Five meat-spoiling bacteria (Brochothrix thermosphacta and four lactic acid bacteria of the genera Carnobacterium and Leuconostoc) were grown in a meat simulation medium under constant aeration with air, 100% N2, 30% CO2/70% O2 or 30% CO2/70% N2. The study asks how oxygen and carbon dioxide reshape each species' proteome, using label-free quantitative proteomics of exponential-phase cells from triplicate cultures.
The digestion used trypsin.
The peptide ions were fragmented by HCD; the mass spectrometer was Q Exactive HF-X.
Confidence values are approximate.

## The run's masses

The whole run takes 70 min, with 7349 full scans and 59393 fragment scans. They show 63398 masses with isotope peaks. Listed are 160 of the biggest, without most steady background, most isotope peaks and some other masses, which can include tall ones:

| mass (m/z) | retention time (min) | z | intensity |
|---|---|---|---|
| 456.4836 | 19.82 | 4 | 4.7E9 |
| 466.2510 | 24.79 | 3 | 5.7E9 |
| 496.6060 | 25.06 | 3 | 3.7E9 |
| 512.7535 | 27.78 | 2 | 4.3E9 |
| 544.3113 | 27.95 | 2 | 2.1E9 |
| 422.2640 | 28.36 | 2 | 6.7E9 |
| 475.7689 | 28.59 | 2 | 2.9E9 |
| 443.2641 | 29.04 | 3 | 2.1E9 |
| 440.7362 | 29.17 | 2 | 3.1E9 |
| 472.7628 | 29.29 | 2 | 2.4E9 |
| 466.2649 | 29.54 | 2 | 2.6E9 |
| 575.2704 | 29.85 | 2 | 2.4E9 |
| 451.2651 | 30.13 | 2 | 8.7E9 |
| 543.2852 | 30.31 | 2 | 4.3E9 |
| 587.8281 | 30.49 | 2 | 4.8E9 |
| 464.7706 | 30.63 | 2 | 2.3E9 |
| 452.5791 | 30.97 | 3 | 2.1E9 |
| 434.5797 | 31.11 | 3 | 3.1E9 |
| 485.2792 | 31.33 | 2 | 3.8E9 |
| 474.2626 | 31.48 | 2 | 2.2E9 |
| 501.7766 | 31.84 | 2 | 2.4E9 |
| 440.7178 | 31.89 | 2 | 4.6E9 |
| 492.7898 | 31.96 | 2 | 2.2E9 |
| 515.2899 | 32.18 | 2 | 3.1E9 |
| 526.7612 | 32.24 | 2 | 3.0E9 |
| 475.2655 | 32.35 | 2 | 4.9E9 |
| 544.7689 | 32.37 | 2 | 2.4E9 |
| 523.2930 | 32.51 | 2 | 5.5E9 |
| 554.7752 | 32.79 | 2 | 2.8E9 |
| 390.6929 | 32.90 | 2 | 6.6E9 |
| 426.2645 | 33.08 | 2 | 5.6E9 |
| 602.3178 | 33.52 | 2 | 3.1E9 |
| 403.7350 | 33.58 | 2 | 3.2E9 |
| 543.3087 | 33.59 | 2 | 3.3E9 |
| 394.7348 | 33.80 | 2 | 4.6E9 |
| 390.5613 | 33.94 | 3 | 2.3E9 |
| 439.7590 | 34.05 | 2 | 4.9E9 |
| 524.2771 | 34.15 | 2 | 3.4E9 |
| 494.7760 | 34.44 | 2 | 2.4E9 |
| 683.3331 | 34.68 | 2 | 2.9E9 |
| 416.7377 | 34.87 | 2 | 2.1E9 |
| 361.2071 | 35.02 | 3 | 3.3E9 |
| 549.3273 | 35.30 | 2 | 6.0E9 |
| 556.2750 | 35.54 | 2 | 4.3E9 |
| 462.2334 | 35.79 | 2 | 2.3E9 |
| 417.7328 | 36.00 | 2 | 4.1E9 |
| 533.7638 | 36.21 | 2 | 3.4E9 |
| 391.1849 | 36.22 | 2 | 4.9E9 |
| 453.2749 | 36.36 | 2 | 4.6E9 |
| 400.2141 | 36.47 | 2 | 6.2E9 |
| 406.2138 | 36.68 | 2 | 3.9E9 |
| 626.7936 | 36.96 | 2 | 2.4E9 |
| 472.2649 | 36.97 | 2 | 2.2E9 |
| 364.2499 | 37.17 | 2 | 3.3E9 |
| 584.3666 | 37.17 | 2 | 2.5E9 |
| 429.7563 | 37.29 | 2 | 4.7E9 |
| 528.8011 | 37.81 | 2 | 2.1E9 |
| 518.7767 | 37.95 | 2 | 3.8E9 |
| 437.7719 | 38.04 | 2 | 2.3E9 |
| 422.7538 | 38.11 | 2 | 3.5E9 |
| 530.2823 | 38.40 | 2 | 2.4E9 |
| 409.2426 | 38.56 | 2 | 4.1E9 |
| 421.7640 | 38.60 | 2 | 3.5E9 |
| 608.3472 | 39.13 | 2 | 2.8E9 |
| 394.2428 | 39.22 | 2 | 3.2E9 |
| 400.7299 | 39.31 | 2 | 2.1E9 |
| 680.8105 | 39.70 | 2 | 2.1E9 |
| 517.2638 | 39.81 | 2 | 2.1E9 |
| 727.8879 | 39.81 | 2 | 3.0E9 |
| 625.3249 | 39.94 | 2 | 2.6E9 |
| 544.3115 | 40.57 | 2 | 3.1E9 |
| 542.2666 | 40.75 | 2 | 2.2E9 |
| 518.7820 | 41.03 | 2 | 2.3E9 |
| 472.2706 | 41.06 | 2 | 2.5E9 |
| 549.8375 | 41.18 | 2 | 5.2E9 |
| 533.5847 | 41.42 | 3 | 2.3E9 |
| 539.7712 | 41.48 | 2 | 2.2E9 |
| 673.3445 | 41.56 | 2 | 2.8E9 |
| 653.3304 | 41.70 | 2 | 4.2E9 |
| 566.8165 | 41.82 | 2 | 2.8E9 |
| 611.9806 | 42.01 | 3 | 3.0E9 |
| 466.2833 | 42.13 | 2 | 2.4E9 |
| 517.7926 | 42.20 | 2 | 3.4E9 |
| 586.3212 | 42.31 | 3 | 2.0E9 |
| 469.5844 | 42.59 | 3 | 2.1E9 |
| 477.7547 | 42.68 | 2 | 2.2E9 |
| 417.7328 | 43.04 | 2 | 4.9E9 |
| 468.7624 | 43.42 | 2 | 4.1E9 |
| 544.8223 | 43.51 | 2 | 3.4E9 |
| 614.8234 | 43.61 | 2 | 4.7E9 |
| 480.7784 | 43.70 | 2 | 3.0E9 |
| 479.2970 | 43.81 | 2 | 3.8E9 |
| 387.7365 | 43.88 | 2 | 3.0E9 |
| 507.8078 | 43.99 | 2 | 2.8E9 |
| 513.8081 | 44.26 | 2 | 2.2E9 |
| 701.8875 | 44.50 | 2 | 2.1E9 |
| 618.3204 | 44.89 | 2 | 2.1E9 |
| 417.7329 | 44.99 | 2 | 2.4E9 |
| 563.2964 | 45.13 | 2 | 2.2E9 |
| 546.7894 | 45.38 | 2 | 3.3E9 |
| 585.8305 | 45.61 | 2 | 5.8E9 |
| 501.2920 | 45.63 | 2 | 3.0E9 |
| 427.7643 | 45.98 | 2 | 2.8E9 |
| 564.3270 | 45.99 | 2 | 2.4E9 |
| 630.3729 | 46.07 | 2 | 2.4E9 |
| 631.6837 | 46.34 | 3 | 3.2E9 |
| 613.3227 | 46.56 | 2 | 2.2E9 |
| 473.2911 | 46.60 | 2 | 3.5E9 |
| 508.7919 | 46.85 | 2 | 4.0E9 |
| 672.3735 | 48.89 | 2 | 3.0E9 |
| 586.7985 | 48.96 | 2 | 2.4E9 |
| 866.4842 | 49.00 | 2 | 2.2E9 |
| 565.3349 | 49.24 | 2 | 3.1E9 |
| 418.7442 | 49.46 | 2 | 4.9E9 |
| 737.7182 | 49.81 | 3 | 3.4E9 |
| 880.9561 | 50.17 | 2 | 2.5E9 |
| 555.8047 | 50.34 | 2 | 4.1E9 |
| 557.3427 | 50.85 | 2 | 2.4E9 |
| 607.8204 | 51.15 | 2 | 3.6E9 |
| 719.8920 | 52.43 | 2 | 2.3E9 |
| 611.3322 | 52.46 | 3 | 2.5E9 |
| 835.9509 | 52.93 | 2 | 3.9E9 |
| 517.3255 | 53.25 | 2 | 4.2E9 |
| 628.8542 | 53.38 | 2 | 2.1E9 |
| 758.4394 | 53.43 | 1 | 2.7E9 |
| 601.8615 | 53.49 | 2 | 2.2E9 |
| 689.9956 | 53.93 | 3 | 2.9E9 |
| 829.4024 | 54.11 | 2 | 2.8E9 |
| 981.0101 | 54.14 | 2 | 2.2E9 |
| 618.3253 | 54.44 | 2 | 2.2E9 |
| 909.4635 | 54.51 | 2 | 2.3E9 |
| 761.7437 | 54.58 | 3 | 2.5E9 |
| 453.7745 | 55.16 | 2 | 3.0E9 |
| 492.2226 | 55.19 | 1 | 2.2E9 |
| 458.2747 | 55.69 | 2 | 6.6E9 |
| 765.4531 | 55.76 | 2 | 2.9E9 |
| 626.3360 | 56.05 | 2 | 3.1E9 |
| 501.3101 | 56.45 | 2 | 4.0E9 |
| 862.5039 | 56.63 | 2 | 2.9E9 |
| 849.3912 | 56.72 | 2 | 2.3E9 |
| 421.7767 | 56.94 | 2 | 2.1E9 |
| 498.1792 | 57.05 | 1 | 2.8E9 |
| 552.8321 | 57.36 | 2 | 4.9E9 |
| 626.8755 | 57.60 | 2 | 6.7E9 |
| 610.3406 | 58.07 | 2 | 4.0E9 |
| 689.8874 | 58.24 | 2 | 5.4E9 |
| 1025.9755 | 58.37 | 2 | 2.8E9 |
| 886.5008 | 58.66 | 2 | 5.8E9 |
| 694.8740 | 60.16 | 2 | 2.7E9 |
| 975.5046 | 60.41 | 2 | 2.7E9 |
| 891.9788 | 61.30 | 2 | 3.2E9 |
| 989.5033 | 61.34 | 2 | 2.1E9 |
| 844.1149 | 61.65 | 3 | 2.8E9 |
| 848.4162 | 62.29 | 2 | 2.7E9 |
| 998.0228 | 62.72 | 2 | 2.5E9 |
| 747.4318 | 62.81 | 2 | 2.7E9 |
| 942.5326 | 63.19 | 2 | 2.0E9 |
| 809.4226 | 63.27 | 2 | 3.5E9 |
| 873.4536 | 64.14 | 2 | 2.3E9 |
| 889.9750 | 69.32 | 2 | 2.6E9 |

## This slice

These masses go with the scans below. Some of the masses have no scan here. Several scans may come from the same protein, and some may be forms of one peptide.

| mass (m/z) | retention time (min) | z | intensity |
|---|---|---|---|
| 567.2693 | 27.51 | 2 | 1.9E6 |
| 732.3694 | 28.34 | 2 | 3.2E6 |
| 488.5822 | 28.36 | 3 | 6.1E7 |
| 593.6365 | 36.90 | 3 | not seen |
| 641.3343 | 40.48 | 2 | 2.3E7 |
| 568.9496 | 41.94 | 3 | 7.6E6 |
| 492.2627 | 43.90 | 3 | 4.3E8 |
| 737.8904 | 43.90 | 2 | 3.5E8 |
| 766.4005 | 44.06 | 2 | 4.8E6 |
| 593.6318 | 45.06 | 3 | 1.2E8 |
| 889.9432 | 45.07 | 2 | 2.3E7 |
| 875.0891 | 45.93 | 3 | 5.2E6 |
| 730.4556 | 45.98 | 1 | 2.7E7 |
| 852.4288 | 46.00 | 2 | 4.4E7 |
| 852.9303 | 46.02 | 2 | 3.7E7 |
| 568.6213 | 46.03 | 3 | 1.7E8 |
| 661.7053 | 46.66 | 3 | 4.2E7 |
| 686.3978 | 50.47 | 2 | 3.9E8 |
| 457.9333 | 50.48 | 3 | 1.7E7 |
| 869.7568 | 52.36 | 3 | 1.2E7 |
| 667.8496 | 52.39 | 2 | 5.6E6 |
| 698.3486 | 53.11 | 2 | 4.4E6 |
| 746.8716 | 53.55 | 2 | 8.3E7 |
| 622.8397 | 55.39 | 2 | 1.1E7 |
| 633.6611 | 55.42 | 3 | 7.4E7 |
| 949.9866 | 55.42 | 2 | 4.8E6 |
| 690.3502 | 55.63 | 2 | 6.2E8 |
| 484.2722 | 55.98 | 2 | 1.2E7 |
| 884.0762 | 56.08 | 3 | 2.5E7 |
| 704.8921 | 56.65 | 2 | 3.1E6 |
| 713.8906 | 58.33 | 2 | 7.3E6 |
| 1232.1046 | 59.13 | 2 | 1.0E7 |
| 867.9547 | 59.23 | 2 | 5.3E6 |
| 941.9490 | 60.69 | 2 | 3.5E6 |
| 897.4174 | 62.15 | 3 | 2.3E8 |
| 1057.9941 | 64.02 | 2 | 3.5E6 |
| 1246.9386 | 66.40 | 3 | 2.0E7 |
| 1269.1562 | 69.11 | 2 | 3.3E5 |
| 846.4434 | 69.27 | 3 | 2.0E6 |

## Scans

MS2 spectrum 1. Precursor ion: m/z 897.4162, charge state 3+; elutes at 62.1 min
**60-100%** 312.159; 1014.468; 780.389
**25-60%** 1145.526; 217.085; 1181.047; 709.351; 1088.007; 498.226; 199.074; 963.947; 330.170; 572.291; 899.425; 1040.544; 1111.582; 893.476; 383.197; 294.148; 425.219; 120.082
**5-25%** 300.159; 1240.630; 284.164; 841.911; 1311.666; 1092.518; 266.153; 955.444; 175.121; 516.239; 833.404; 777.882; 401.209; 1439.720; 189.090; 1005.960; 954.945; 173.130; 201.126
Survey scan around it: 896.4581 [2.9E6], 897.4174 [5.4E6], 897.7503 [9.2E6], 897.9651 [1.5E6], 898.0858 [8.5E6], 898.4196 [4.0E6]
Fragment ions: b3-H2O+ (312.159) | y17++ (1014.468) | y6+ (780.389) | y19++ (1145.526) | b2+ (217.085) | y20++ (1181.047) | y5+ (709.351) | y18++ (1088.007) | b5-H2O+ (498.226) | b2-H2O+ (199.074) | y16++ (963.947) | b3+ (330.170) | y4+ (572.291) | y15++ (899.425) | y8+ (1040.544) | y9+ (1111.582) | y7+ (893.476) | b4-H2O+ (383.197) | y3+ (425.219) | imm F (120.082) | internal IAD (300.159) | y10+ (1240.630) | y14++ (841.911) | y11+ (1311.666) | y16-H2O++ isotope (955.444) | y1+ (175.121) | b5+ (516.239) | y14-NH3++ (833.404) | y13++ (777.882) | b4+ (401.209) | y12+ (1439.720) | a2+ (189.090) | y17-NH3++ (1005.960) | y16-H2O++ (954.945) | internal SI-CO (173.130) | internal SI (201.126)
Potential peptides:
1. ESIADFTEDQDQAEAFIAHFSYR 0.99

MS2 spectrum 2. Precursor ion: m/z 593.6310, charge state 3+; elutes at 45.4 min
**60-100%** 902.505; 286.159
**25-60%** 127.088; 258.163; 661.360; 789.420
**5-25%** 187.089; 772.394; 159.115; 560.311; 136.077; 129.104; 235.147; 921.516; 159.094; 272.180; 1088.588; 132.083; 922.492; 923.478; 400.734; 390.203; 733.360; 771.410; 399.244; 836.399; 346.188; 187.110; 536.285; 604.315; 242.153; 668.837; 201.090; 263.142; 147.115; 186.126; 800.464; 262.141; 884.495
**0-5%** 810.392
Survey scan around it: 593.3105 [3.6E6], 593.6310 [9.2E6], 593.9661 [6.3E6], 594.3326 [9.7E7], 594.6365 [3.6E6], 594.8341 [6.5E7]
Fragment ions: y13++ (733.360) | y7+ (836.399) | y3+ (346.188) | y11++ (604.315) | y12++ (668.837) | b2+ (201.090)
Potential peptides:
1. EAIEEAATKFDIDGNR 0.90
Likely also present: VWLQTGLQDK [z=2] - y1+ (147.115) | y2+ (262.141) | b2+ (286.159) | y3+ (390.203) | b3+ (399.244) | y5+ (560.311) | y6+ (661.360) | y7+ (789.420) | y8+ (902.505) | y9+ (1088.588)

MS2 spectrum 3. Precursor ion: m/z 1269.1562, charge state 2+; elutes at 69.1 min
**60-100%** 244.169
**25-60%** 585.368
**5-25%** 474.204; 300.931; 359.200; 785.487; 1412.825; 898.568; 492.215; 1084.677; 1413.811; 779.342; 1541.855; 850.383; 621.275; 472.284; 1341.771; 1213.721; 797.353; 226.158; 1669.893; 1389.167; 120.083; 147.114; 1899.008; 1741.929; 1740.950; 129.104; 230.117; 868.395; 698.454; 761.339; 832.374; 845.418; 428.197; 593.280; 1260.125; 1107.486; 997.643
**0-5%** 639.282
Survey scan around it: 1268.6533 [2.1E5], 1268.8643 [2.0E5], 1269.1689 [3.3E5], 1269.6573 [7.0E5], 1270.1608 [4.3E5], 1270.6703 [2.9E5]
Fragment ions: y2+ (244.169) | y5+ (585.368) | b5-H2O+ (474.204) | y3+ (359.200) | y7+ (785.487) | y13+ (1412.825) | y8+ (898.568) | b5+ (492.215) | y10+ (1084.677) | b8-H2O+ (779.342) | y14+ (1541.855) | b9-H2O+ (850.383) | b6-H2O+ (621.275) | y4+ (472.284) | y12+ (1341.771) | y11+ (1213.721) | b8+ (797.353) | y2-H2O+ (226.158) | imm F (120.083) | y1+ (147.114) | y16+ (1740.950) | y1-H2O+ (129.104) | b3+ (230.117) | b9+ (868.395) | y6+ (698.454) | b11-H2O+ (1107.486) | y9+ (997.643) | b6+ (639.282)
Potential peptides:
1. AGTFDFGTAQEAQESVLSILIDPK 0.99

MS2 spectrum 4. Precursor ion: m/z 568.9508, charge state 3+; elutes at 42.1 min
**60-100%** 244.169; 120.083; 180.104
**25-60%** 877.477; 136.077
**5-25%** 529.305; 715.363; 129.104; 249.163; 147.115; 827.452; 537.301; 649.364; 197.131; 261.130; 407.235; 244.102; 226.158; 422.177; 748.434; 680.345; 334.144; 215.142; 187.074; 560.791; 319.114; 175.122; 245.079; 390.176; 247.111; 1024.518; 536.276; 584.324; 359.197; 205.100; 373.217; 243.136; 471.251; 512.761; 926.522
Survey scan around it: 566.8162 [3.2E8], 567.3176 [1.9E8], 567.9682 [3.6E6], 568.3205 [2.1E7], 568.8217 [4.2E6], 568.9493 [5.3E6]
Fragment ions: imm F (120.083) | imm Y (136.077) | a2+ (249.163) | y6+ (827.452) | y1+ (175.122) | y4+ (584.324) | y7+ (926.522)
Potential peptides:
1. IYDEEEVN[+0.9840]KYFVR 0.45

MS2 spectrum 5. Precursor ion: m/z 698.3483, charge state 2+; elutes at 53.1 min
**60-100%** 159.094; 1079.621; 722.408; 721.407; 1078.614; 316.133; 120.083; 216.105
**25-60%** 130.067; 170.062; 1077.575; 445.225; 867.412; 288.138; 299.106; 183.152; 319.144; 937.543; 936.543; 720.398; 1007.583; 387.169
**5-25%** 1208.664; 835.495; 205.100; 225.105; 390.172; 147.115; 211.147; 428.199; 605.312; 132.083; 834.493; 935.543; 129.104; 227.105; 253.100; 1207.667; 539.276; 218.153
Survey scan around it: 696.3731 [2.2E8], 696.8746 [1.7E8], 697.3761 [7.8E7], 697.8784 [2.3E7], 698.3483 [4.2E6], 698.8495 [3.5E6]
Fragment ions: imm W (159.094) | imm F (120.083) | y3-H2O+ (445.225) | y7+ (867.412) | b3+ (319.144) | b2+ (205.100) | y1+ (147.115) | y5+ (605.312) | y1-H2O+ (129.104) | y9++ (539.276)
Potential peptides:
1. FGNPIFDAAW[+15.9949]NK 0.35

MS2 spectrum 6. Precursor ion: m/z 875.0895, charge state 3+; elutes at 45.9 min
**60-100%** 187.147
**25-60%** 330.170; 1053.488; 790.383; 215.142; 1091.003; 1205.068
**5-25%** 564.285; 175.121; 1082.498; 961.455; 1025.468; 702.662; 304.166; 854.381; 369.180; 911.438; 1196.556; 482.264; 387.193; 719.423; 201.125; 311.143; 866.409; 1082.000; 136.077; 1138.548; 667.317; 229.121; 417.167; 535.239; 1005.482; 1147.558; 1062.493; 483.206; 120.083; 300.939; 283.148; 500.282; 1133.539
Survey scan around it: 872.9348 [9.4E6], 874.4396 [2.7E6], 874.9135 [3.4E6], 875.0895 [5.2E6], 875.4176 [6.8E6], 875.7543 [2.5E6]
Fragment ions: a2+ (187.147) | b3+ (330.170) | y17-H2O++ (1053.488) | y6+ (790.383) | b2+ (215.142) | y18++ (1091.003) | y20++ (1205.068) | y4+ (564.285) | y1+ (175.121) | y18-NH3++ (1082.498) | y16++ (961.455) | y2+ (304.166) | y14++ (854.381) | y20-NH3++ (1196.556) | b5-H2O+ (482.264) | internal IS (201.125) | y18-H2O++ (1082.000) | imm Y (136.077) | y19-H2O++ (1138.548) | internal ID (229.121) | y8+ (1005.482) | y19++ (1147.558) | y17++ (1062.493) | b5+ (500.282) | y9+ (1133.539)
Potential peptides:
1. TIDLGW[+15.9949]TISDEDKQNTPEPYER 0.90

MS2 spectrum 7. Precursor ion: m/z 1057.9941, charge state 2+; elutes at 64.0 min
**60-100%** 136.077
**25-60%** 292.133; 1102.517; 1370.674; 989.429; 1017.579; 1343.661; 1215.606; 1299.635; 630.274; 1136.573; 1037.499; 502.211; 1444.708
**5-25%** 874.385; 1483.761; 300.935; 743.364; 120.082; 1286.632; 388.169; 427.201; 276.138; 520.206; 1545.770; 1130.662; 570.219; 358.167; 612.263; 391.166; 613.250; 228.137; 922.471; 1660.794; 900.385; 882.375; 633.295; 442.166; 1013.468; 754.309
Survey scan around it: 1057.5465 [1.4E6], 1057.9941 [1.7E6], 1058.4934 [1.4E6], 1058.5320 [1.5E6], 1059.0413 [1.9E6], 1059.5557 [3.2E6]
Fragment ions: imm Y (136.077) | b3+ (292.133) | y9+ (1102.517) | y8+ (989.429) | y12+ (1343.661) | y10+ (1215.606) | y5+ (630.274) | y4+ (502.211) | y13+ (1444.708) | y6+ (743.364) | y11+ (1286.632) | y3+ (388.169) | y14+ (1545.770) | b5+ (570.219) | y5-H2O+ (612.263) | y5-NH3+ (613.250) | y15+ (1660.794) | b9+ (900.385) | b9-H2O+ (882.375) | internal YYD (442.166) | b10+ (1013.468) | b7-H2O+ (754.309)
Potential peptides:
1. AGYYDTTGALLDMIQNHTM 0.99

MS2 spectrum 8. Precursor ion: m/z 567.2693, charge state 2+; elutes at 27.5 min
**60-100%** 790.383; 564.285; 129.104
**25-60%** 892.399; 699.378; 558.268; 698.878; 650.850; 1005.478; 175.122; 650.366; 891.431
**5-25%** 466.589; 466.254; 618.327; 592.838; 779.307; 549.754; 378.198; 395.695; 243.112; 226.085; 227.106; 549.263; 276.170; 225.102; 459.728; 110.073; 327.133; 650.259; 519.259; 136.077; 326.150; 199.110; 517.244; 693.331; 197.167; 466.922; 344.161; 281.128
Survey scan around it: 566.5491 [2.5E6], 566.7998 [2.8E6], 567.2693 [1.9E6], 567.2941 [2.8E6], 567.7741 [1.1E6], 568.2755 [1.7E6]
Relative to scan 6, this peptide measures about 1489.72 Da lighter. Recurring here: that scan's y1+, y4+, y6+ and y8+.
Fragment ions: y6+ (790.383) | y4+ (564.285) | parent-H2O++ (558.268) | y8+ (1005.478) | y1+ (175.122) | y7+ (891.431) | y6++ (395.695) | b2+ (243.112) | b2-NH3+ (226.085) | internal PE (227.106) | b2-H2O+ (225.102) | b3-NH3+ (327.133) | imm Y (136.077) | b3-H2O+ (326.150) | internal TP (199.110) | y5+ (693.331) | b3+ (344.161)
Potential peptides:
1. QNTPEPYER 0.90

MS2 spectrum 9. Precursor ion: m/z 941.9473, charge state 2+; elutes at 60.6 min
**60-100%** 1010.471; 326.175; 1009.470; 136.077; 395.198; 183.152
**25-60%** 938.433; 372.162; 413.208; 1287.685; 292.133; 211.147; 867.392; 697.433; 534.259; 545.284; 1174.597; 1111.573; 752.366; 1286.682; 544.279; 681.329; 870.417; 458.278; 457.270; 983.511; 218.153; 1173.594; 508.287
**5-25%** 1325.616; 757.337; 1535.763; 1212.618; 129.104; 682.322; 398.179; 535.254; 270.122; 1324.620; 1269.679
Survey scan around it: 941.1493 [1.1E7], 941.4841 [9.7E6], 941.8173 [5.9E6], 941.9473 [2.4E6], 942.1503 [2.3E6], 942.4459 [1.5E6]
Compared with scan 7, the neutral mass is about 232.09 Da lighter. Recurring here: that scan's b3+. Moved by the same mass: that scan's y4+ to 270.122 (y2+ here), y5+ to 398.179 (y3+ here), y8+ to 757.337 (y6+ here), y9+ to 870.417 (y7+ here), y10+ to 983.511 (y8+ here).
Fragment ions: imm Y (136.077) | b3+ (292.133) | y10+ (1111.573) | y7+ (870.417) | y8+ (983.511) | y6+ (757.337) | y11+ (1212.618) | y3+ (398.179) | y2+ (270.122)
Potential peptides:
1. AGYYDTTGALLDMIQNH 0.99

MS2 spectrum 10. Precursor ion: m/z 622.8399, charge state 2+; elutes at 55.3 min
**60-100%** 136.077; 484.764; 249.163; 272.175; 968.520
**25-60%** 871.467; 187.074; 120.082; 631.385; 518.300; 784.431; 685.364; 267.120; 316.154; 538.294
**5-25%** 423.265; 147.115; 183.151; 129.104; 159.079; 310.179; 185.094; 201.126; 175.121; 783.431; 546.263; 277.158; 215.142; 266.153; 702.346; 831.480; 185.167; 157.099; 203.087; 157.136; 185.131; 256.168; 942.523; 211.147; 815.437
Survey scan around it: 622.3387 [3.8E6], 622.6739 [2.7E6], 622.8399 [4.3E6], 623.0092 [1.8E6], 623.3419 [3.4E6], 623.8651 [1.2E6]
Fragment ions: imm Y (136.077) | y8++ (484.764) | a2+ (249.163) | y8+ (968.520) | y7+ (871.467) | imm F (120.082) | y6+ (784.431) | y5+ (685.364) | y4+ (538.294) | y3+ (423.265) | y1+ (147.115) | y1-H2O+ (129.104) | y2+ (310.179) | internal PS (185.094) | internal PSVFN[+0.9840] (546.263) | b2+ (277.158) | internal PS-CO (157.099)
Potential peptides:
1. LYPSVFN[+0.9840]LYK 0.99

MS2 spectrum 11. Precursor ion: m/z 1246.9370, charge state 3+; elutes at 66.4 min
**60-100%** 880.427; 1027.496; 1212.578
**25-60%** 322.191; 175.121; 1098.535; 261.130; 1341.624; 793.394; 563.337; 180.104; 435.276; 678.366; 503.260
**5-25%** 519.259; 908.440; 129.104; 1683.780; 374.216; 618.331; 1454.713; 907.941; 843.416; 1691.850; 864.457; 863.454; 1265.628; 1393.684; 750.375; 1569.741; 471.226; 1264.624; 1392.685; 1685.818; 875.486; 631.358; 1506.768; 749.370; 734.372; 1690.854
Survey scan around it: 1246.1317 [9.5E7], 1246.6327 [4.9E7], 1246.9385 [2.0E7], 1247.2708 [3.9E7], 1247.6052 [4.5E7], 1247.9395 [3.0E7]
Fragment ions: y7+ (880.427) | y8+ (1027.496) | y10+ (1212.578) | y2+ (322.191) | y1+ (175.121) | y9+ (1098.535) | b2+ (261.130) | y11+ (1341.624) | y6+ (793.394) | y4+ (563.337) | y3+ (435.276) | y5+ (678.366) | b4+ (503.260) | b16++ isotope (908.440) | y14+ (1683.780) | b3+ (374.216) | y12+ (1454.713) | b16++ (907.941) | b15++ (843.416) | b11-H2O+ (1265.628) | y13+ (1569.741) | internal LQND (471.226) | b15+ (1685.818) | b7+ (875.486) | b5+ (631.358) | b13-H2O++ (734.372)
Potential peptides:
1. LM[+15.9949]IEKPFGTSYTTAEELQNDLENAFSDDQLFR 0.99

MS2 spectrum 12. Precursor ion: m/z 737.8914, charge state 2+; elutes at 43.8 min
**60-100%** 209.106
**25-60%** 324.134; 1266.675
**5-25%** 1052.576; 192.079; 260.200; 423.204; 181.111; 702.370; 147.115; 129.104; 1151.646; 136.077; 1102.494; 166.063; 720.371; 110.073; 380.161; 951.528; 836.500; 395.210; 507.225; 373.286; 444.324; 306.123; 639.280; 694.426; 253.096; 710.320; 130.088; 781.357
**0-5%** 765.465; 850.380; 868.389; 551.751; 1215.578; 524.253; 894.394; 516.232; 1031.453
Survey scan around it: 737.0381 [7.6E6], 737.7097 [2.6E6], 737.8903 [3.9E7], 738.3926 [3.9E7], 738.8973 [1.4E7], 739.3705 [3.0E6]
Fragment ions: b2+ (209.106) | b3+ (324.134) | y12+ (1266.675) | y10+ (1052.576) | y2+ (260.200) | b4+ (423.204) | a2+ (181.111) | y13++ (702.370) | y1+ (147.115) | y1-H2O+ (129.104) | y11+ (1151.646) | imm Y (136.077) | b11+ (1102.494) | imm H (110.073) | y9+ (951.528) | y8+ (836.500) | a4+ (395.210) | b10-H2O++ (507.225) | y3+ (373.286) | y4+ (444.324) | b3-H2O+ (306.123) | b6+ (639.280) | y6+ (694.426) | internal HD (253.096) | b7+ (710.320) | y1-NH3+ (130.088) | b8+ (781.357) | y7+ (765.465) | b9-H2O+ (850.380) | b9+ (868.389) | b11++ (551.751) | b12+ (1215.578) | b5+ (524.253) | b10++ (516.232) | b10+ (1031.453)
Potential peptides:
1. AHDVTDAASYAILK 0.99

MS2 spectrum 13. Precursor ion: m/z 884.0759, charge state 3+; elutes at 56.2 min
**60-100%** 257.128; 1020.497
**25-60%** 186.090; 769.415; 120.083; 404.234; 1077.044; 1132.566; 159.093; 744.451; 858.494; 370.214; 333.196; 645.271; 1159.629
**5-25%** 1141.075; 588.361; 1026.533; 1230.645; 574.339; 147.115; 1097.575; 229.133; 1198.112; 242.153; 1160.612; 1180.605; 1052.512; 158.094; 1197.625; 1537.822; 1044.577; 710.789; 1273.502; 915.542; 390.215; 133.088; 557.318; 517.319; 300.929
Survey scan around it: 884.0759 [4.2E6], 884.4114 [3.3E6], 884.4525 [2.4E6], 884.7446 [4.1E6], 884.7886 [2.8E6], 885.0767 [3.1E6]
Fragment ions: imm F (120.083) | y3+ (404.234) | imm W (159.093) | y7+ (744.451) | y8+ (858.494) | y2+ (333.196) | y5+ (588.361) | y11+ (1230.645) | y1+ (147.115) | y9+ (1044.577) | b13++ (710.789) | b12+ (1273.502) | y4+ (517.319)
Potential peptides:
1. MIHDTMNGDGSNFADWNGVAIAWK 0.90

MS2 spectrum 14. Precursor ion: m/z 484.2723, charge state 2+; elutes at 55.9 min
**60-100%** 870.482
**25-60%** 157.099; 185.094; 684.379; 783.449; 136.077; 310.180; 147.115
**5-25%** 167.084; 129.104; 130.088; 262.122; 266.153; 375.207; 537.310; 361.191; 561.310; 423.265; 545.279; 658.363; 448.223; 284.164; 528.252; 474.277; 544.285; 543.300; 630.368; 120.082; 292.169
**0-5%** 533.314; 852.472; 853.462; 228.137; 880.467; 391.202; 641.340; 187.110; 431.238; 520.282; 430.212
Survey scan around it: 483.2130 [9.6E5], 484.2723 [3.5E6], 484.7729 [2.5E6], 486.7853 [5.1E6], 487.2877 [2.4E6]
Relative to scan 10, this peptide measures about 277.14 Da lighter. The peaks in common include that scan's y1+, y2+ and y3+.
Fragment ions: y7+ (870.482) | a2+ (157.099) | b2+ (185.094) | y5+ (684.379) | y6+ (783.449) | imm Y (136.077) | y2+ (310.180) | y1+ (147.115) | b2-H2O+ (167.084) | y1-H2O+ (129.104) | y1-NH3+ (130.088) | internal FN (262.122) | b3-H2O+ (266.153) | internal FNL (375.207) | y4+ (537.310) | internal VFN (361.191) | y3+ (423.265) | b5+ (545.279) | b6+ (658.363) | internal SVFN (448.223) | b3+ (284.164) | b5-NH3+ (528.252) | internal VFNL (474.277) | a6+ (630.368) | imm F (120.082) | y2-H2O+ (292.169) | y7-H2O+ (852.472) | y7-NH3+ (853.462) | internal NL (228.137) | internal NLY (391.202) | b6-NH3+ (641.340) | internal SV (187.110) | b4+ (431.238) | y4-NH3+ (520.282)
Potential peptides:
1. PSVFNLYK 0.99

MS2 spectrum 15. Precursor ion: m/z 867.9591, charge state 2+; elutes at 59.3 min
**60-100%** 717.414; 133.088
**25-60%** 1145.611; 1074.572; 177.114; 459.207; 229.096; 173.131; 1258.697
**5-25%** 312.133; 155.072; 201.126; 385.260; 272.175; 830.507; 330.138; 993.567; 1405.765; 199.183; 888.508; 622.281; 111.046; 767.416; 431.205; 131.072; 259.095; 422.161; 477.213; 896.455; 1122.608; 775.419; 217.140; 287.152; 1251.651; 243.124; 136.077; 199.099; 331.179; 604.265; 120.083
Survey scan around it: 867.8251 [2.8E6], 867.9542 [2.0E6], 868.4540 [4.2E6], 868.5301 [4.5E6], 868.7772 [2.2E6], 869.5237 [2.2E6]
Fragment ions: y10+ (1145.611) | y9+ (1074.572) | b4-H2O+ (459.207) | b2+ (229.096) | y11+ (1258.697) | b3-H2O+ (312.133) | y3+ (385.260) | y2+ (272.175) | y12+ (1405.765) | y7+ (888.508) | b4+ (477.213) | y6+ (775.419) | imm F (120.083)
Potential peptides:
1. NNTFIAGELQFDLPR 0.99

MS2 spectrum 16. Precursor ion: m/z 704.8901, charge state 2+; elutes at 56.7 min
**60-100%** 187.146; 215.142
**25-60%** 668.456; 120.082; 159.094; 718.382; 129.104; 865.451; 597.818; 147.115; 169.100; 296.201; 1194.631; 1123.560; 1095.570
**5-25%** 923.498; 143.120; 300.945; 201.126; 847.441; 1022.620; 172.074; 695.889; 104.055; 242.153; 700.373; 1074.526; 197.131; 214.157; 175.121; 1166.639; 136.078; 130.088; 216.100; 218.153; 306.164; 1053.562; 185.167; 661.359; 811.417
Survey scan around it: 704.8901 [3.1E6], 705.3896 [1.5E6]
Fragment ions: a2+ (187.146) | b2+ (215.142) | imm F (120.082) | y8+ (718.382) | y1-H2O+ (129.104) | y9+ (865.451) | y12++ (597.818) | y1+ (147.115) | b3-H2O+ (296.201) | y12+ (1194.631) | y11+ (1095.570) | y2-NH3+ (201.126) | y9-H2O+ (847.441) | y8-H2O+ (700.373) | b2-H2O+ (197.131) | y1-NH3+ (130.088) | internal GGT (216.100) | y2+ (218.153) | y7+ (661.359)
Potential peptides:
1. TLVT[-18.0106]FFGGTGDLAK 0.35

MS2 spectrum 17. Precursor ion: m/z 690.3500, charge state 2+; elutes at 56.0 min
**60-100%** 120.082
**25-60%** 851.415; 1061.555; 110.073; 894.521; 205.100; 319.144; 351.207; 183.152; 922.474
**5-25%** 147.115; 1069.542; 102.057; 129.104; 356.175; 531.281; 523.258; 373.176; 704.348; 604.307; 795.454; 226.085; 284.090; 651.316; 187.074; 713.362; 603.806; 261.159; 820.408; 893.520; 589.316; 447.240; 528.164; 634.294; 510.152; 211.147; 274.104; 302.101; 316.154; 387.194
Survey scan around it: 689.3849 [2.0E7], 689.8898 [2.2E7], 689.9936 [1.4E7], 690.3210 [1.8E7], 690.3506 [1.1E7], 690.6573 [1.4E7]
Fragment ions: imm F (120.082) | y7+ (851.415) | y9+ (1061.555) | b2+ (205.100) | b3+ (319.144) | y1+ (147.115) | y1-H2O+ (129.104) | y9++ (531.281) | y6+ (704.348) | y2+ (261.159) | y5+ (589.316) | y3+ (447.240)
Potential peptides:
1. FGNPIFDAAWNK 0.99
Likely also present: ENGEDVFAHFSAIQGDGFK [z=3] - y3+ (351.207) | y5+ (523.258) | y6+ (651.316) | y9+ (922.474) | y10+ (1069.542)

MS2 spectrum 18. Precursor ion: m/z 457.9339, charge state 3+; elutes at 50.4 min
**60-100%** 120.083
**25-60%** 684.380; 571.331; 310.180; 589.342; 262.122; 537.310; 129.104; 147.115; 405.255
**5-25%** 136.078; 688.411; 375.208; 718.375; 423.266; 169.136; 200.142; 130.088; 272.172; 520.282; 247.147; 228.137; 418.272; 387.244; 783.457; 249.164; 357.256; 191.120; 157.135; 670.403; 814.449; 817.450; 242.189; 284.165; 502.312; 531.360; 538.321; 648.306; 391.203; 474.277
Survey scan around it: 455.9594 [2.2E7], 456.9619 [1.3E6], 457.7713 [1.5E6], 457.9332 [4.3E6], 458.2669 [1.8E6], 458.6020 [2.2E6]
Compared with scan 14, this peptide measures about 404.25 Da heavier. The peaks in common include that scan's y1+, y2+, y3+, y4+, y5+ and y6+. Moved by the same mass: scan 14's b2+ to 589.342 (b5+ here), b3+ to 688.411 (b6+ here).
Fragment ions: imm F (120.083) | y5+ (684.380) | b5-H2O+ (571.331) | y2+ (310.180) | b5+ (589.342) | internal FN (262.122) | y4+ (537.310) | y1-H2O+ (129.104) | y1+ (147.115) | b3+ (405.255) | imm Y (136.078) | b6+ (688.411) | internal FNL (375.208) | y3+ (423.266) | internal NL-CO (200.142) | y1-NH3+ (130.088) | y4-NH3+ (520.282) | internal VF (247.147) | internal NL (228.137) | b3-H2O+ (387.244) | y6+ (783.457) | b6-H2O+ (670.403) | b2+ (242.189) | internal PSV (284.165) | b4+ (502.312) | internal NLY (391.203) | internal VFNL (474.277)
Potential peptides:
1. KLYPSVFNLYK 0.99

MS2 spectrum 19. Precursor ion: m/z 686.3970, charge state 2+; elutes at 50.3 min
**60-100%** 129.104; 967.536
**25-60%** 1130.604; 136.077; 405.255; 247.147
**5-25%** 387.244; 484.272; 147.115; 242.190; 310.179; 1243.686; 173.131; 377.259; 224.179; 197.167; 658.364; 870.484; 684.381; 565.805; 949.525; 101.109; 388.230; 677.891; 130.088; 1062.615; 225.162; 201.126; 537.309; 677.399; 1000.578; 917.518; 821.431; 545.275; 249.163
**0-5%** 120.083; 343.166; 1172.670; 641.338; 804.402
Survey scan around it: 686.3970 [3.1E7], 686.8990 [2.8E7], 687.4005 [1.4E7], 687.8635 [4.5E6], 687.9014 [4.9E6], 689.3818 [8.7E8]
The same neutral mass as scan 18, in a different charge state and at about the same time. Recurring here: that scan's b2+, b3+, y1+, y2+, y4+ and y5+.
Fragment ions: y1-H2O+ (129.104) | y8+ (967.536) | y9+ (1130.604) | imm Y (136.077) | b3+ (405.255) | internal VF (247.147) | b3-H2O+ (387.244) | y8++ (484.272) | y1+ (147.115) | b2+ (242.190) | y2+ (310.179) | y10+ (1243.686) | a3+ (377.259) | b2-H2O+ (224.179) | internal PSVFNL (658.364) | y7+ (870.484) | y5+ (684.381) | y9++ (565.805) | b8+ (949.525) | a1+ (101.109) | b3-NH3+ (388.230) | y1-NH3+ (130.088) | b9+ (1062.615) | b2-NH3+ (225.162) | y4+ (537.309) | internal PSVFN (545.275) | imm F (120.083)
Potential peptides:
1. KLYPSVFNLYK 0.99

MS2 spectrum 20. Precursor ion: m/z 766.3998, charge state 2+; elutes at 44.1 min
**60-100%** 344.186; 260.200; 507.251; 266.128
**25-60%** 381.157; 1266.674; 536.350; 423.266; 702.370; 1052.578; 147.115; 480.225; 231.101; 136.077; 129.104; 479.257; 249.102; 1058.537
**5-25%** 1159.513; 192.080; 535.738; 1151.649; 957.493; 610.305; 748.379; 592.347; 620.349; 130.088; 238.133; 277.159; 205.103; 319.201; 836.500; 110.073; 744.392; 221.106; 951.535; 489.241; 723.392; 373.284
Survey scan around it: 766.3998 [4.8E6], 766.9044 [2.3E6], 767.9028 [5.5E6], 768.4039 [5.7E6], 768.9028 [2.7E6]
Against scan 12, the neutral mass is about 57.02 Da heavier. Shared peaks include that scan's y2+, y3+, y8+, y9+, y10+, y11+, y12+ and y13++. Moved by the same mass: that scan's b2+ to 266.128, b3+ to 381.157, b4+ to 480.225, b11+ to 1159.513.
Fragment ions: y2+ (260.200) | b2+ (266.128) | b3+ (381.157) | y12+ (1266.674) | y13++ (702.370) | y10+ (1052.578) | y1+ (147.115) | b4+ (480.225) | imm Y (136.077) | y1-H2O+ (129.104) | b11+ (1159.513) | b10-H2O++ (535.738) | y11+ (1151.649) | y1-NH3+ (130.088) | a2+ (238.133) | y8+ (836.500) | imm H (110.073) | y9+ (951.535) | y3+ (373.284)
Potential peptides:
1. [+57.0215]-AHDVTDAASYAILK 0.75
2. AH[+57.0215]DVTDAASYAILK 0.15
Same sequence; the site is what is uncertain.

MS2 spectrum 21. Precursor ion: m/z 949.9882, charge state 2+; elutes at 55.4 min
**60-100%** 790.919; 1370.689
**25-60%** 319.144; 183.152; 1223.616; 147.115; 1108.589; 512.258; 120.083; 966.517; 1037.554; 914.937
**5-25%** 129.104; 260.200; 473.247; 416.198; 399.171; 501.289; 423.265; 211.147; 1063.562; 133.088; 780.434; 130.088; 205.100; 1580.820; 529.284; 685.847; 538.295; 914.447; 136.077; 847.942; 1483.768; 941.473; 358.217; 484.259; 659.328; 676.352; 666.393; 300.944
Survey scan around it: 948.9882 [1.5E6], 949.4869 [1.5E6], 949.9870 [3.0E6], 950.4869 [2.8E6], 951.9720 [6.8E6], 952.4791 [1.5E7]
Against scan 17, this peptide measures about 519.28 Da heavier. Shared peaks include scan 17's b2+, b3+ and y1+. Shifted by that mass: that scan's y2+ to 780.434 (y6+ here), y3+ to 966.517 (y7+ here), y5+ to 1108.589 (y9+ here), y6+ to 1223.616 (y10+ here), y7+ to 1370.689 (y11+ here).
Fragment ions: y13++ (790.919) | y11+ (1370.689) | b3+ (319.144) | internal PI-CO (183.152) | y10+ (1223.616) | y1+ (147.115) | y9+ (1108.589) | b5-NH3+ (512.258) | imm F (120.083) | y7+ (966.517) | y8+ (1037.554) | y1-H2O+ (129.104) | y2+ (260.200) | internal PIFD (473.247) | b4+ (416.198) | b4-NH3+ (399.171) | a5+ (501.289) | y3+ (423.265) | internal PI (211.147) | y6+ (780.434) | y1-NH3+ (130.088) | b2+ (205.100) | y13+ (1580.820) | b5+ (529.284) | y11++ (685.847) | y4+ (538.295) | imm Y (136.077) | y14++ (847.942) | y12+ (1483.768) | parent-NH3++ (941.473) | internal PIF (358.217) | b6-NH3+ (659.328) | b6+ (676.352) | y5+ (666.393)
Potential peptides:
1. FGNPIFDAAWNKDYIK 0.99

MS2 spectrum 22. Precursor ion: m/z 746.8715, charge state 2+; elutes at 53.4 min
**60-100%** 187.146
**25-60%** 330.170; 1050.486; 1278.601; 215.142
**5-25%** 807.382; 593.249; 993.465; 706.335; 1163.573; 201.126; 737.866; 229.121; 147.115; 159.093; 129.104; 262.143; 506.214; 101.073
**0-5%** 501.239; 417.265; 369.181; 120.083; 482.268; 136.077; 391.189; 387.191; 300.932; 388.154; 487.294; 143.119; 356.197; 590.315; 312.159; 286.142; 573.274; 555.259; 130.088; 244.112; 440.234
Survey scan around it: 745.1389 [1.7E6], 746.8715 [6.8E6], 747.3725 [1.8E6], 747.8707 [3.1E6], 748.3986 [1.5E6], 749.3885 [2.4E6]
Fragment ions: a2+ (187.146) | b3+ (330.170) | y9+ (1050.486) | y11+ (1278.601) | b2+ (215.142) | y7+ (807.382) | y5+ (593.249) | y8+ (993.465) | y6+ (706.335) | y10+ (1163.573) | internal IS (201.126) | parent-H2O++ (737.866) | internal ID (229.121) | y1+ (147.115) | imm W (159.093) | y1-H2O+ (129.104) | y2+ (262.143) | y4+ (506.214) | b5-H2O+ (482.268) | y3+ (391.189) | b3-H2O+ (312.159) | internal DLG (286.142) | y1-NH3+ (130.088) | internal GW (244.112)
Potential peptides:
1. TIDLGWTISDEDK 0.99

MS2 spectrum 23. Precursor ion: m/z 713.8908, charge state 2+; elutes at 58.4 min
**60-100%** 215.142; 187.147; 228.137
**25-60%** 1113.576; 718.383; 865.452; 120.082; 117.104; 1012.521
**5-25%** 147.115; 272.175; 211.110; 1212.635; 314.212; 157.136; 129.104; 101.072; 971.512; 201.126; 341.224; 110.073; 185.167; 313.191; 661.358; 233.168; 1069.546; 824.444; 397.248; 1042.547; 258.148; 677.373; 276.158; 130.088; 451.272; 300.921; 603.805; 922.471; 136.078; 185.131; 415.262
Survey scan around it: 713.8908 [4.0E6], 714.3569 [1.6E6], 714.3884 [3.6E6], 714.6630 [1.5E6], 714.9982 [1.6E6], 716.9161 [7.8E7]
Fragment ions: b2+ (215.142) | a2+ (187.147) | y11+ (1113.576) | y8+ (718.383) | y9+ (865.452) | imm F (120.082) | y10+ (1012.521) | y1+ (147.115) | y12+ (1212.635) | b3+ (314.212) | internal LA-CO (157.136) | y1-H2O+ (129.104) | y2-NH3+ (201.126) | y7+ (661.358) | b4-H2O+ (397.248) | y1-NH3+ (130.088) | internal LA (185.131) | b4+ (415.262)
Potential peptides:
1. TLVTFFGGTGDLAK 0.99

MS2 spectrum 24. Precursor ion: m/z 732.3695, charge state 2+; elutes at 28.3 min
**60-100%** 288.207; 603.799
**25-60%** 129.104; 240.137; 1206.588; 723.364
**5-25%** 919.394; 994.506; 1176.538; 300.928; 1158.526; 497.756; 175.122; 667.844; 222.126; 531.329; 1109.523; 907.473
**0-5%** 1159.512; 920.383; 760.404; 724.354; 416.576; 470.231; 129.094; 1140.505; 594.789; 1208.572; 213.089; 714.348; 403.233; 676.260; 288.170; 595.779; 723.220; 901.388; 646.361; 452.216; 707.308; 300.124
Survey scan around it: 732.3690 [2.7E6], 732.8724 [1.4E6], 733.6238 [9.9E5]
Fragment ions: y2+ (288.207) | y10++ (603.799) | b2-H2O+ (240.137) | y10+ (1206.588) | parent-H2O++ (723.364) | y8+ (994.506) | b10+ (1176.538) | b10-H2O+ (1158.526) | y8++ (497.756) | y1+ (175.122) | y11++ (667.844) | y4+ (531.329) | y9+ (1109.523) | y7+ (907.473) | b10-NH3+ (1159.512) | y6+ (760.404) | b4+ (470.231) | y10-H2O++ (594.789) | internal PD (213.089) | y3+ (403.233) | internal PDSFND (676.260) | y5+ (646.361) | b4-H2O+ (452.216) | internal PDS (300.124)
Potential peptides:
1. EKPDSFNDKDIR 0.99

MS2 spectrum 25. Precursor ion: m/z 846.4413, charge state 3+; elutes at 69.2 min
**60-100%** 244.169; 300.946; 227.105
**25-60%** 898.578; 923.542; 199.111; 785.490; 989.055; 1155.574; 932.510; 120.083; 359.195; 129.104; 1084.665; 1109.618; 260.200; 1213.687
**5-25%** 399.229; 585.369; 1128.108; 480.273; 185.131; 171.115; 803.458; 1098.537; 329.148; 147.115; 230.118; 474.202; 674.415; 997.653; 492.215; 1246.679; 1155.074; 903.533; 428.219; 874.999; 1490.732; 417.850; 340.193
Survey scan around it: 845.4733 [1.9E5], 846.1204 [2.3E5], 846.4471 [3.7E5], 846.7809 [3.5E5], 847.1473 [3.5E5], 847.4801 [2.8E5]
The same neutral mass as scan 3, in a different charge state and at about the same time. The peaks in common include scan 3's y1+, y2+, y3+, y5+, y7+, y8+, y9+ and y10+.
Fragment ions: y2+ (244.169) | y8+ (898.578) | y7+ (785.490) | imm F (120.083) | y3+ (359.195) | y1-H2O+ (129.104) | y10+ (1084.665) | y11+ (1213.687) | y5+ (585.369) | internal AQE (329.148) | y1+ (147.115) | b3+ (230.118) | b5-H2O+ (474.202) | y9+ (997.653) | b5+ (492.215)
Potential peptides:
1. AGTFDFGTAQEAQESVLSILIDPK 0.90

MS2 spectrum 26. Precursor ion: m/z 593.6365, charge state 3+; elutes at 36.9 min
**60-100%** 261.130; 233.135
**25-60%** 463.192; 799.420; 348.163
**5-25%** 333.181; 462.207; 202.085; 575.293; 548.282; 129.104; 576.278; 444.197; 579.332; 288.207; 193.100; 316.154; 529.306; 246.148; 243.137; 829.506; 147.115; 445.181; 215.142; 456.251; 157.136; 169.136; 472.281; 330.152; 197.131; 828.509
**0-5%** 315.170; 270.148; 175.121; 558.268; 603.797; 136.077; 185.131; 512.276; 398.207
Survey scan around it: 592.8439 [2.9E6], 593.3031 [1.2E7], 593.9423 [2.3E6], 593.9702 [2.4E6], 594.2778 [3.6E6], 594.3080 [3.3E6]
Fragment ions: y2+ (288.207) | a2+ (157.136) | y5-NH3++ (315.170) | y1+ (175.121) | b10-H2O++ (558.268) | y10++ (603.797) | b2+ (185.131)
Potential peptides:
1. LAMEKPDSFNDKDIR 0.40

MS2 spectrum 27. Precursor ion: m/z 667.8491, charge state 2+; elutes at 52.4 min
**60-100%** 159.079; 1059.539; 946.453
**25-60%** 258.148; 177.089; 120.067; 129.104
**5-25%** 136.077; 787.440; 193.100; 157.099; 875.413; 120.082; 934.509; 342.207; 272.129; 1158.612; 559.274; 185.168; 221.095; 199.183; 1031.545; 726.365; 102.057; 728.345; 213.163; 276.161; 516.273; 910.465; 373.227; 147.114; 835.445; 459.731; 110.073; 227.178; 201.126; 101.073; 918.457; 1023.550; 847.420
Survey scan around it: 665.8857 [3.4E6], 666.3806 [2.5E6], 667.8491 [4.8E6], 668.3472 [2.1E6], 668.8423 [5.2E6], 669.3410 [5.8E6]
Fragment ions: y2-H2O+ (159.079) | b9+ (1059.539) | b8+ (946.453) | y3-H2O+ (258.148) | y2+ (177.089) | y1+ (120.067) | internal VG-CO (129.104) | imm Y (136.077) | a2+ (193.100) | internal VG (157.099) | b7+ (875.413) | imm F (120.082) | b10+ (1158.612) | internal IV-CO (185.168) | b2+ (221.095) | a9+ (1031.545) | y1-H2O+ (102.057) | b6+ (728.345) | internal IV (213.163) | y3+ (276.161) | imm H (110.073) | imm Q (101.073) | a8+ (918.457) | a7+ (847.420)
Potential peptides:
1. GYLQEHFAIVGT 0.99

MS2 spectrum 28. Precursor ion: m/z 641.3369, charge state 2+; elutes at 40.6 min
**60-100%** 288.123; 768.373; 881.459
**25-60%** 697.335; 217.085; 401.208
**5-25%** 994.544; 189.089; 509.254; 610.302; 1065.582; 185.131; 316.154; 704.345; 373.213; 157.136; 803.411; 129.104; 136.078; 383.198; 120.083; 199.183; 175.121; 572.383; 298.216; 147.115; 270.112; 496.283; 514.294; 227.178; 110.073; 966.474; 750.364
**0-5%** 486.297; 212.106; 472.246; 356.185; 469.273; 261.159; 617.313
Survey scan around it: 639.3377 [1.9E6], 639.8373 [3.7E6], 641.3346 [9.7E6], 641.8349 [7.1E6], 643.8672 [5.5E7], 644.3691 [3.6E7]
Fragment ions: b3+ (288.123) | y7+ (768.373) | y8+ (881.459) | y6+ (697.335) | b2+ (217.085) | b4+ (401.208) | y9+ (994.544) | a2+ (189.089) | y4+ (509.254) | y5+ (610.302) | y10+ (1065.582) | internal AL (185.131) | a4+ (373.213) | internal AL-CO (157.136) | imm Y (136.078) | b4-H2O+ (383.198) | internal LL-CO (199.183) | y1+ (175.121) | internal ALL (298.216) | b3-H2O+ (270.112) | b5-H2O+ (496.283) | b5+ (514.294) | internal LL (227.178) | y7-H2O+ (750.364) | a5+ (486.297)
Potential peptides:
1. SEALLASTGYNR 0.99

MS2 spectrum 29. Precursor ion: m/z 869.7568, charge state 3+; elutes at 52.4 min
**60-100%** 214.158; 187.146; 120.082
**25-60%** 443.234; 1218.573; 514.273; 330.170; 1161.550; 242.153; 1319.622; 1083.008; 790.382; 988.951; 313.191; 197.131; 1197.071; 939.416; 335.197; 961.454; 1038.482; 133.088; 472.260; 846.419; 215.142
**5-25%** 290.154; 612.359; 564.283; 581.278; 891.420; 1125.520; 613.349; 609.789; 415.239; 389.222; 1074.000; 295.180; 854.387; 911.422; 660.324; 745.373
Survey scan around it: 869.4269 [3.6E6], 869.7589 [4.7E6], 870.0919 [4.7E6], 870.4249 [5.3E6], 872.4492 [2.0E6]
Compared with scan 6, the neutral mass is about 16.00 Da lighter. Recurring here: that scan's b2+, b3+, y4+, y6+, y14++ and y16++. Shifted by that mass, divided by the ion's charge: that scan's y18++ to 1083.008, y20++ to 1197.071.
Fragment ions: a2+ (187.146) | b3+ (330.170) | y18++ (1083.008) | y6+ (790.382) | b2-H2O+ (197.131) | y20++ (1197.071) | y16++ (961.454) | b2+ (215.142) | y4+ (564.283) | y18-H2O++ (1074.000) | y14++ (854.387)
Potential peptides:
1. TIDLGWTISDEDKQNTPEPYER 0.90
Likely also present: QIAFAVVGDGEAETGPSMTSWHSTK [z=3] - b2+ (242.153) | b3+ (313.191) | y3+ (335.197) | y4+ (472.260) | y6+ (745.373) | y7+ (846.419) | y10+ (1161.550) | y11+ (1218.573) | y12+ (1319.622)

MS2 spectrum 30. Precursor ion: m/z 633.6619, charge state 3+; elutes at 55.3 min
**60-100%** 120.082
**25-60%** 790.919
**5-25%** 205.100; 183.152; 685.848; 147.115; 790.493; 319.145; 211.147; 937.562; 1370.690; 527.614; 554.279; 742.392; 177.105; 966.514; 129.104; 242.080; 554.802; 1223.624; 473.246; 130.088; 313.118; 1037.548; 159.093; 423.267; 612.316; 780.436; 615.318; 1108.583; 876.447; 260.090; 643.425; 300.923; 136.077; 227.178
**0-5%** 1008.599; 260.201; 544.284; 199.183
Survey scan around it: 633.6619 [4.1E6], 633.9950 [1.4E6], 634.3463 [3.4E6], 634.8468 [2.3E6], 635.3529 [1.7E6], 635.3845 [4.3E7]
The same neutral mass as scan 21, at another charge and at about the same time. The peaks in common include that scan's y6+, y7+, y8+, y9+, y10+, y11+, y11++ and y13++.
Fragment ions: imm F (120.082) | y13++ (790.919) | b2+ (205.100) | internal PI-CO (183.152) | y11++ (685.848) | y1+ (147.115) | b3+ (319.145) | internal PI (211.147) | y11+ (1370.690) | y13+++ (527.614) | y12++ (742.392) | a2+ (177.105) | y7+ (966.514) | y1-H2O+ (129.104) | y9++ (554.802) | y10+ (1223.624) | internal PIFD (473.246) | y1-NH3+ (130.088) | y8+ (1037.548) | imm W (159.093) | y3+ (423.267) | y10++ (612.316) | y6+ (780.436) | internal PIFDAA (615.318) | y9+ (1108.583) | y15++ (876.447) | imm Y (136.077) | y2+ (260.201) | internal PIFDA (544.284)
Potential peptides:
1. FGNPIFDAAWNKDYIK 0.99
Likely also present: DGSAFFQAVVVK [z=2] - b3+ (260.090) | y6+ (643.425) | y7+ (790.493) | y8+ (937.562) | y9+ (1008.599)

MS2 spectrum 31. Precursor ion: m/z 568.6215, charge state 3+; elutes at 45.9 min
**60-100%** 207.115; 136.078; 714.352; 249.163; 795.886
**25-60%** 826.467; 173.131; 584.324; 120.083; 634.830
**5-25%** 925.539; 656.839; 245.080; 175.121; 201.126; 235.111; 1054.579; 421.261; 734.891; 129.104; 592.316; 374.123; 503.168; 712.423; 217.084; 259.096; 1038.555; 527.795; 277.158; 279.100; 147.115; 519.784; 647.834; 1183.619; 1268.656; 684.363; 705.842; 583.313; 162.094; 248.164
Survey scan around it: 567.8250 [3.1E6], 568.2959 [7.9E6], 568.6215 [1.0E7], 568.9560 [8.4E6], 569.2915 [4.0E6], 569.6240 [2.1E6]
Fragment ions: imm Y (136.078) | y11++ (714.352) | a2+ (249.163) | y12++ (795.886) | y6+ (826.467) | y4+ (584.324) | imm F (120.083) | y7+ (925.539) | y10++ (656.839) | internal DE (245.080) | y1+ (175.121) | y8+ (1054.579) | y3+ (421.261) | y9++ (592.316) | internal DEE (374.123) | internal DEEE (503.168) | y5+ (712.423) | internal DE-CO (217.084) | internal EE (259.096) | y8++ (527.795) | b2+ (277.158) | internal YD (279.100) | y10-H2O++ (647.834) | y9+ (1183.619) | y11-NH3++ (705.842) | y9-H2O++ (583.313)
Potential peptides:
1. IYDEEEVNKYFVR 0.99

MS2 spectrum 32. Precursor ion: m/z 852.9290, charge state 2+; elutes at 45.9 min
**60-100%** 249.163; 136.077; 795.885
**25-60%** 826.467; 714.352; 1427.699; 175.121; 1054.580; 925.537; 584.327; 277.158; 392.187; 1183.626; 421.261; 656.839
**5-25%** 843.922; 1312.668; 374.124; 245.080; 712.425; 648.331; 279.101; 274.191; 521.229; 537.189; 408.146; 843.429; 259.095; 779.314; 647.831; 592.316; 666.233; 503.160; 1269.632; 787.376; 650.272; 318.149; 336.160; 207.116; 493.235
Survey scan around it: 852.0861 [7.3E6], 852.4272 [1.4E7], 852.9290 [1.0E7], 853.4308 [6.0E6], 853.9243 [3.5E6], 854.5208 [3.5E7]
Fragment ions: a2+ (249.163) | imm Y (136.077) | y12++ (795.885) | y6+ (826.467) | y11++ (714.352) | y11+ (1427.699) | y1+ (175.121) | y8+ (1054.580) | y7+ (925.537) | y4+ (584.327) | b2+ (277.158) | b3+ (392.187) | y9+ (1183.626) | y3+ (421.261) | y10++ (656.839) | parent-NH3++ (843.922) | y10+ (1312.668) | internal DEE (374.124) | internal DE (245.080) | y5+ (712.425) | y10-NH3++ (648.331) | internal YD (279.101) | y2+ (274.191) | b4+ (521.229) | internal YDEE (537.189) | internal YDE (408.146) | parent-H2O++ (843.429) | internal EE (259.095) | b6+ (779.314) | y10-H2O++ (647.831) | y9++ (592.316) | y12-NH3++ (787.376) | b5+ (650.272) | a4+ (493.235)
Potential peptides:
1. IYDEEEVNKYFVR via the M+1 peak 0.99

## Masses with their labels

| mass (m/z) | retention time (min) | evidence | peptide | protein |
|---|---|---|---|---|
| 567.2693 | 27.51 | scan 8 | QNTPEPYER | a variant or close relative of zwf |
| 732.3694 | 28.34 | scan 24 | EKPDSFNDKDIR | zwf |
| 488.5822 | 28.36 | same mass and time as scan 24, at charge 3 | EKPDSFNDKDIR | zwf |
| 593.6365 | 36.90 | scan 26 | LAMEKPDSFNDKDIR (only a guess) | zwf, if the peptide is right |
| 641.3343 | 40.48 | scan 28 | SEALLASTGYNR | zwf |
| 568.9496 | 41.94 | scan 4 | IYDEEEVN[+0.9840]KYFVR (only a guess) | zwf, if the peptide is right |
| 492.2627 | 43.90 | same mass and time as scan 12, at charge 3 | AHDVTDAASYAILK | zwf |
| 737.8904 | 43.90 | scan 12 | AHDVTDAASYAILK | zwf |
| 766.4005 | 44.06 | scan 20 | [+57.0215]-AHDVTDAASYAILK (site uncertain) | zwf |
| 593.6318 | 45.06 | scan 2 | EAIEEAATKFDIDGNR | zwf |
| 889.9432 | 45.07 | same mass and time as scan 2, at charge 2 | EAIEEAATKFDIDGNR | zwf |
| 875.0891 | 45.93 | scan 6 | TIDLGW[+15.9949]TISDEDKQNTPEPYER | a variant or close relative of zwf |
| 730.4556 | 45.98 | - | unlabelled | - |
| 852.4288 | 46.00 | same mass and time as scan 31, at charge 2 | IYDEEEVNKYFVR | zwf |
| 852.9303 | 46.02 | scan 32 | IYDEEEVNKYFVR via the M+1 peak | zwf |
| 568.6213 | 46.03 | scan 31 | IYDEEEVNKYFVR | zwf |
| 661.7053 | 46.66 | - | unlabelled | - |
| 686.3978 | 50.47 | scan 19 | KLYPSVFNLYK | zwf |
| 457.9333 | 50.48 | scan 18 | KLYPSVFNLYK | zwf |
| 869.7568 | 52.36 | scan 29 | TIDLGWTISDEDKQNTPEPYER | a variant or close relative of zwf |
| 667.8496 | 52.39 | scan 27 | GYLQEHFAIVGT | zwf |
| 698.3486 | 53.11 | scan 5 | FGNPIFDAAW[+15.9949]NK (only a guess) | zwf, if the peptide is right |
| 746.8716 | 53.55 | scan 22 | TIDLGWTISDEDK | zwf |
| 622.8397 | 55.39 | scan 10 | LYPSVFN[+0.9840]LYK | zwf |
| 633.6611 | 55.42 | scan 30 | FGNPIFDAAWNKDYIK | zwf |
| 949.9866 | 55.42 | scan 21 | FGNPIFDAAWNKDYIK | zwf |
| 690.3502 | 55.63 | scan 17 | FGNPIFDAAWNK | zwf |
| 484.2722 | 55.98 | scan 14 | PSVFNLYK | zwf |
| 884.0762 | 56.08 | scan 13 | MIHDTMNGDGSNFADWNGVAIAWK | zwf |
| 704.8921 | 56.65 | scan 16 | TLVT[-18.0106]FFGGTGDLAK (only a guess) | zwf, if the peptide is right |
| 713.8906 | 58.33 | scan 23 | TLVTFFGGTGDLAK | zwf |
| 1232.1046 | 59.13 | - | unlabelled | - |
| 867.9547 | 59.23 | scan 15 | NNTFIAGELQFDLPR | zwf |
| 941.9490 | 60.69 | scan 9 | AGYYDTTGALLDMIQNH | zwf |
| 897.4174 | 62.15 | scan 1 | ESIADFTEDQDQAEAFIAHFSYR | zwf |
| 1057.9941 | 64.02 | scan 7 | AGYYDTTGALLDMIQNHTM | zwf |
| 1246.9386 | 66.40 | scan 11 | LM[+15.9949]IEKPFGTSYTTAEELQNDLENAFSDDQLFR | zwf |
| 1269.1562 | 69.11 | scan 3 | AGTFDFGTAQEAQESVLSILIDPK | zwf |
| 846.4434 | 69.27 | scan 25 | AGTFDFGTAQEAQESVLSILIDPK | zwf |

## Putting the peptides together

- Scans 1, 2, 3, 6, 7, 8, 9, 10, 11, 12, 13, 14, 15, 17, 18, 19, 20, 21, 22, 23, 24, 25, 27, 28, 29, 30, 31 and 32: 22 peptides of Glucose-6-phosphate 1-dehydrogenase (zwf, A0A9Q3SY31) or of its close relatives. Scans 4, 5, 16 and 26 may belong here too.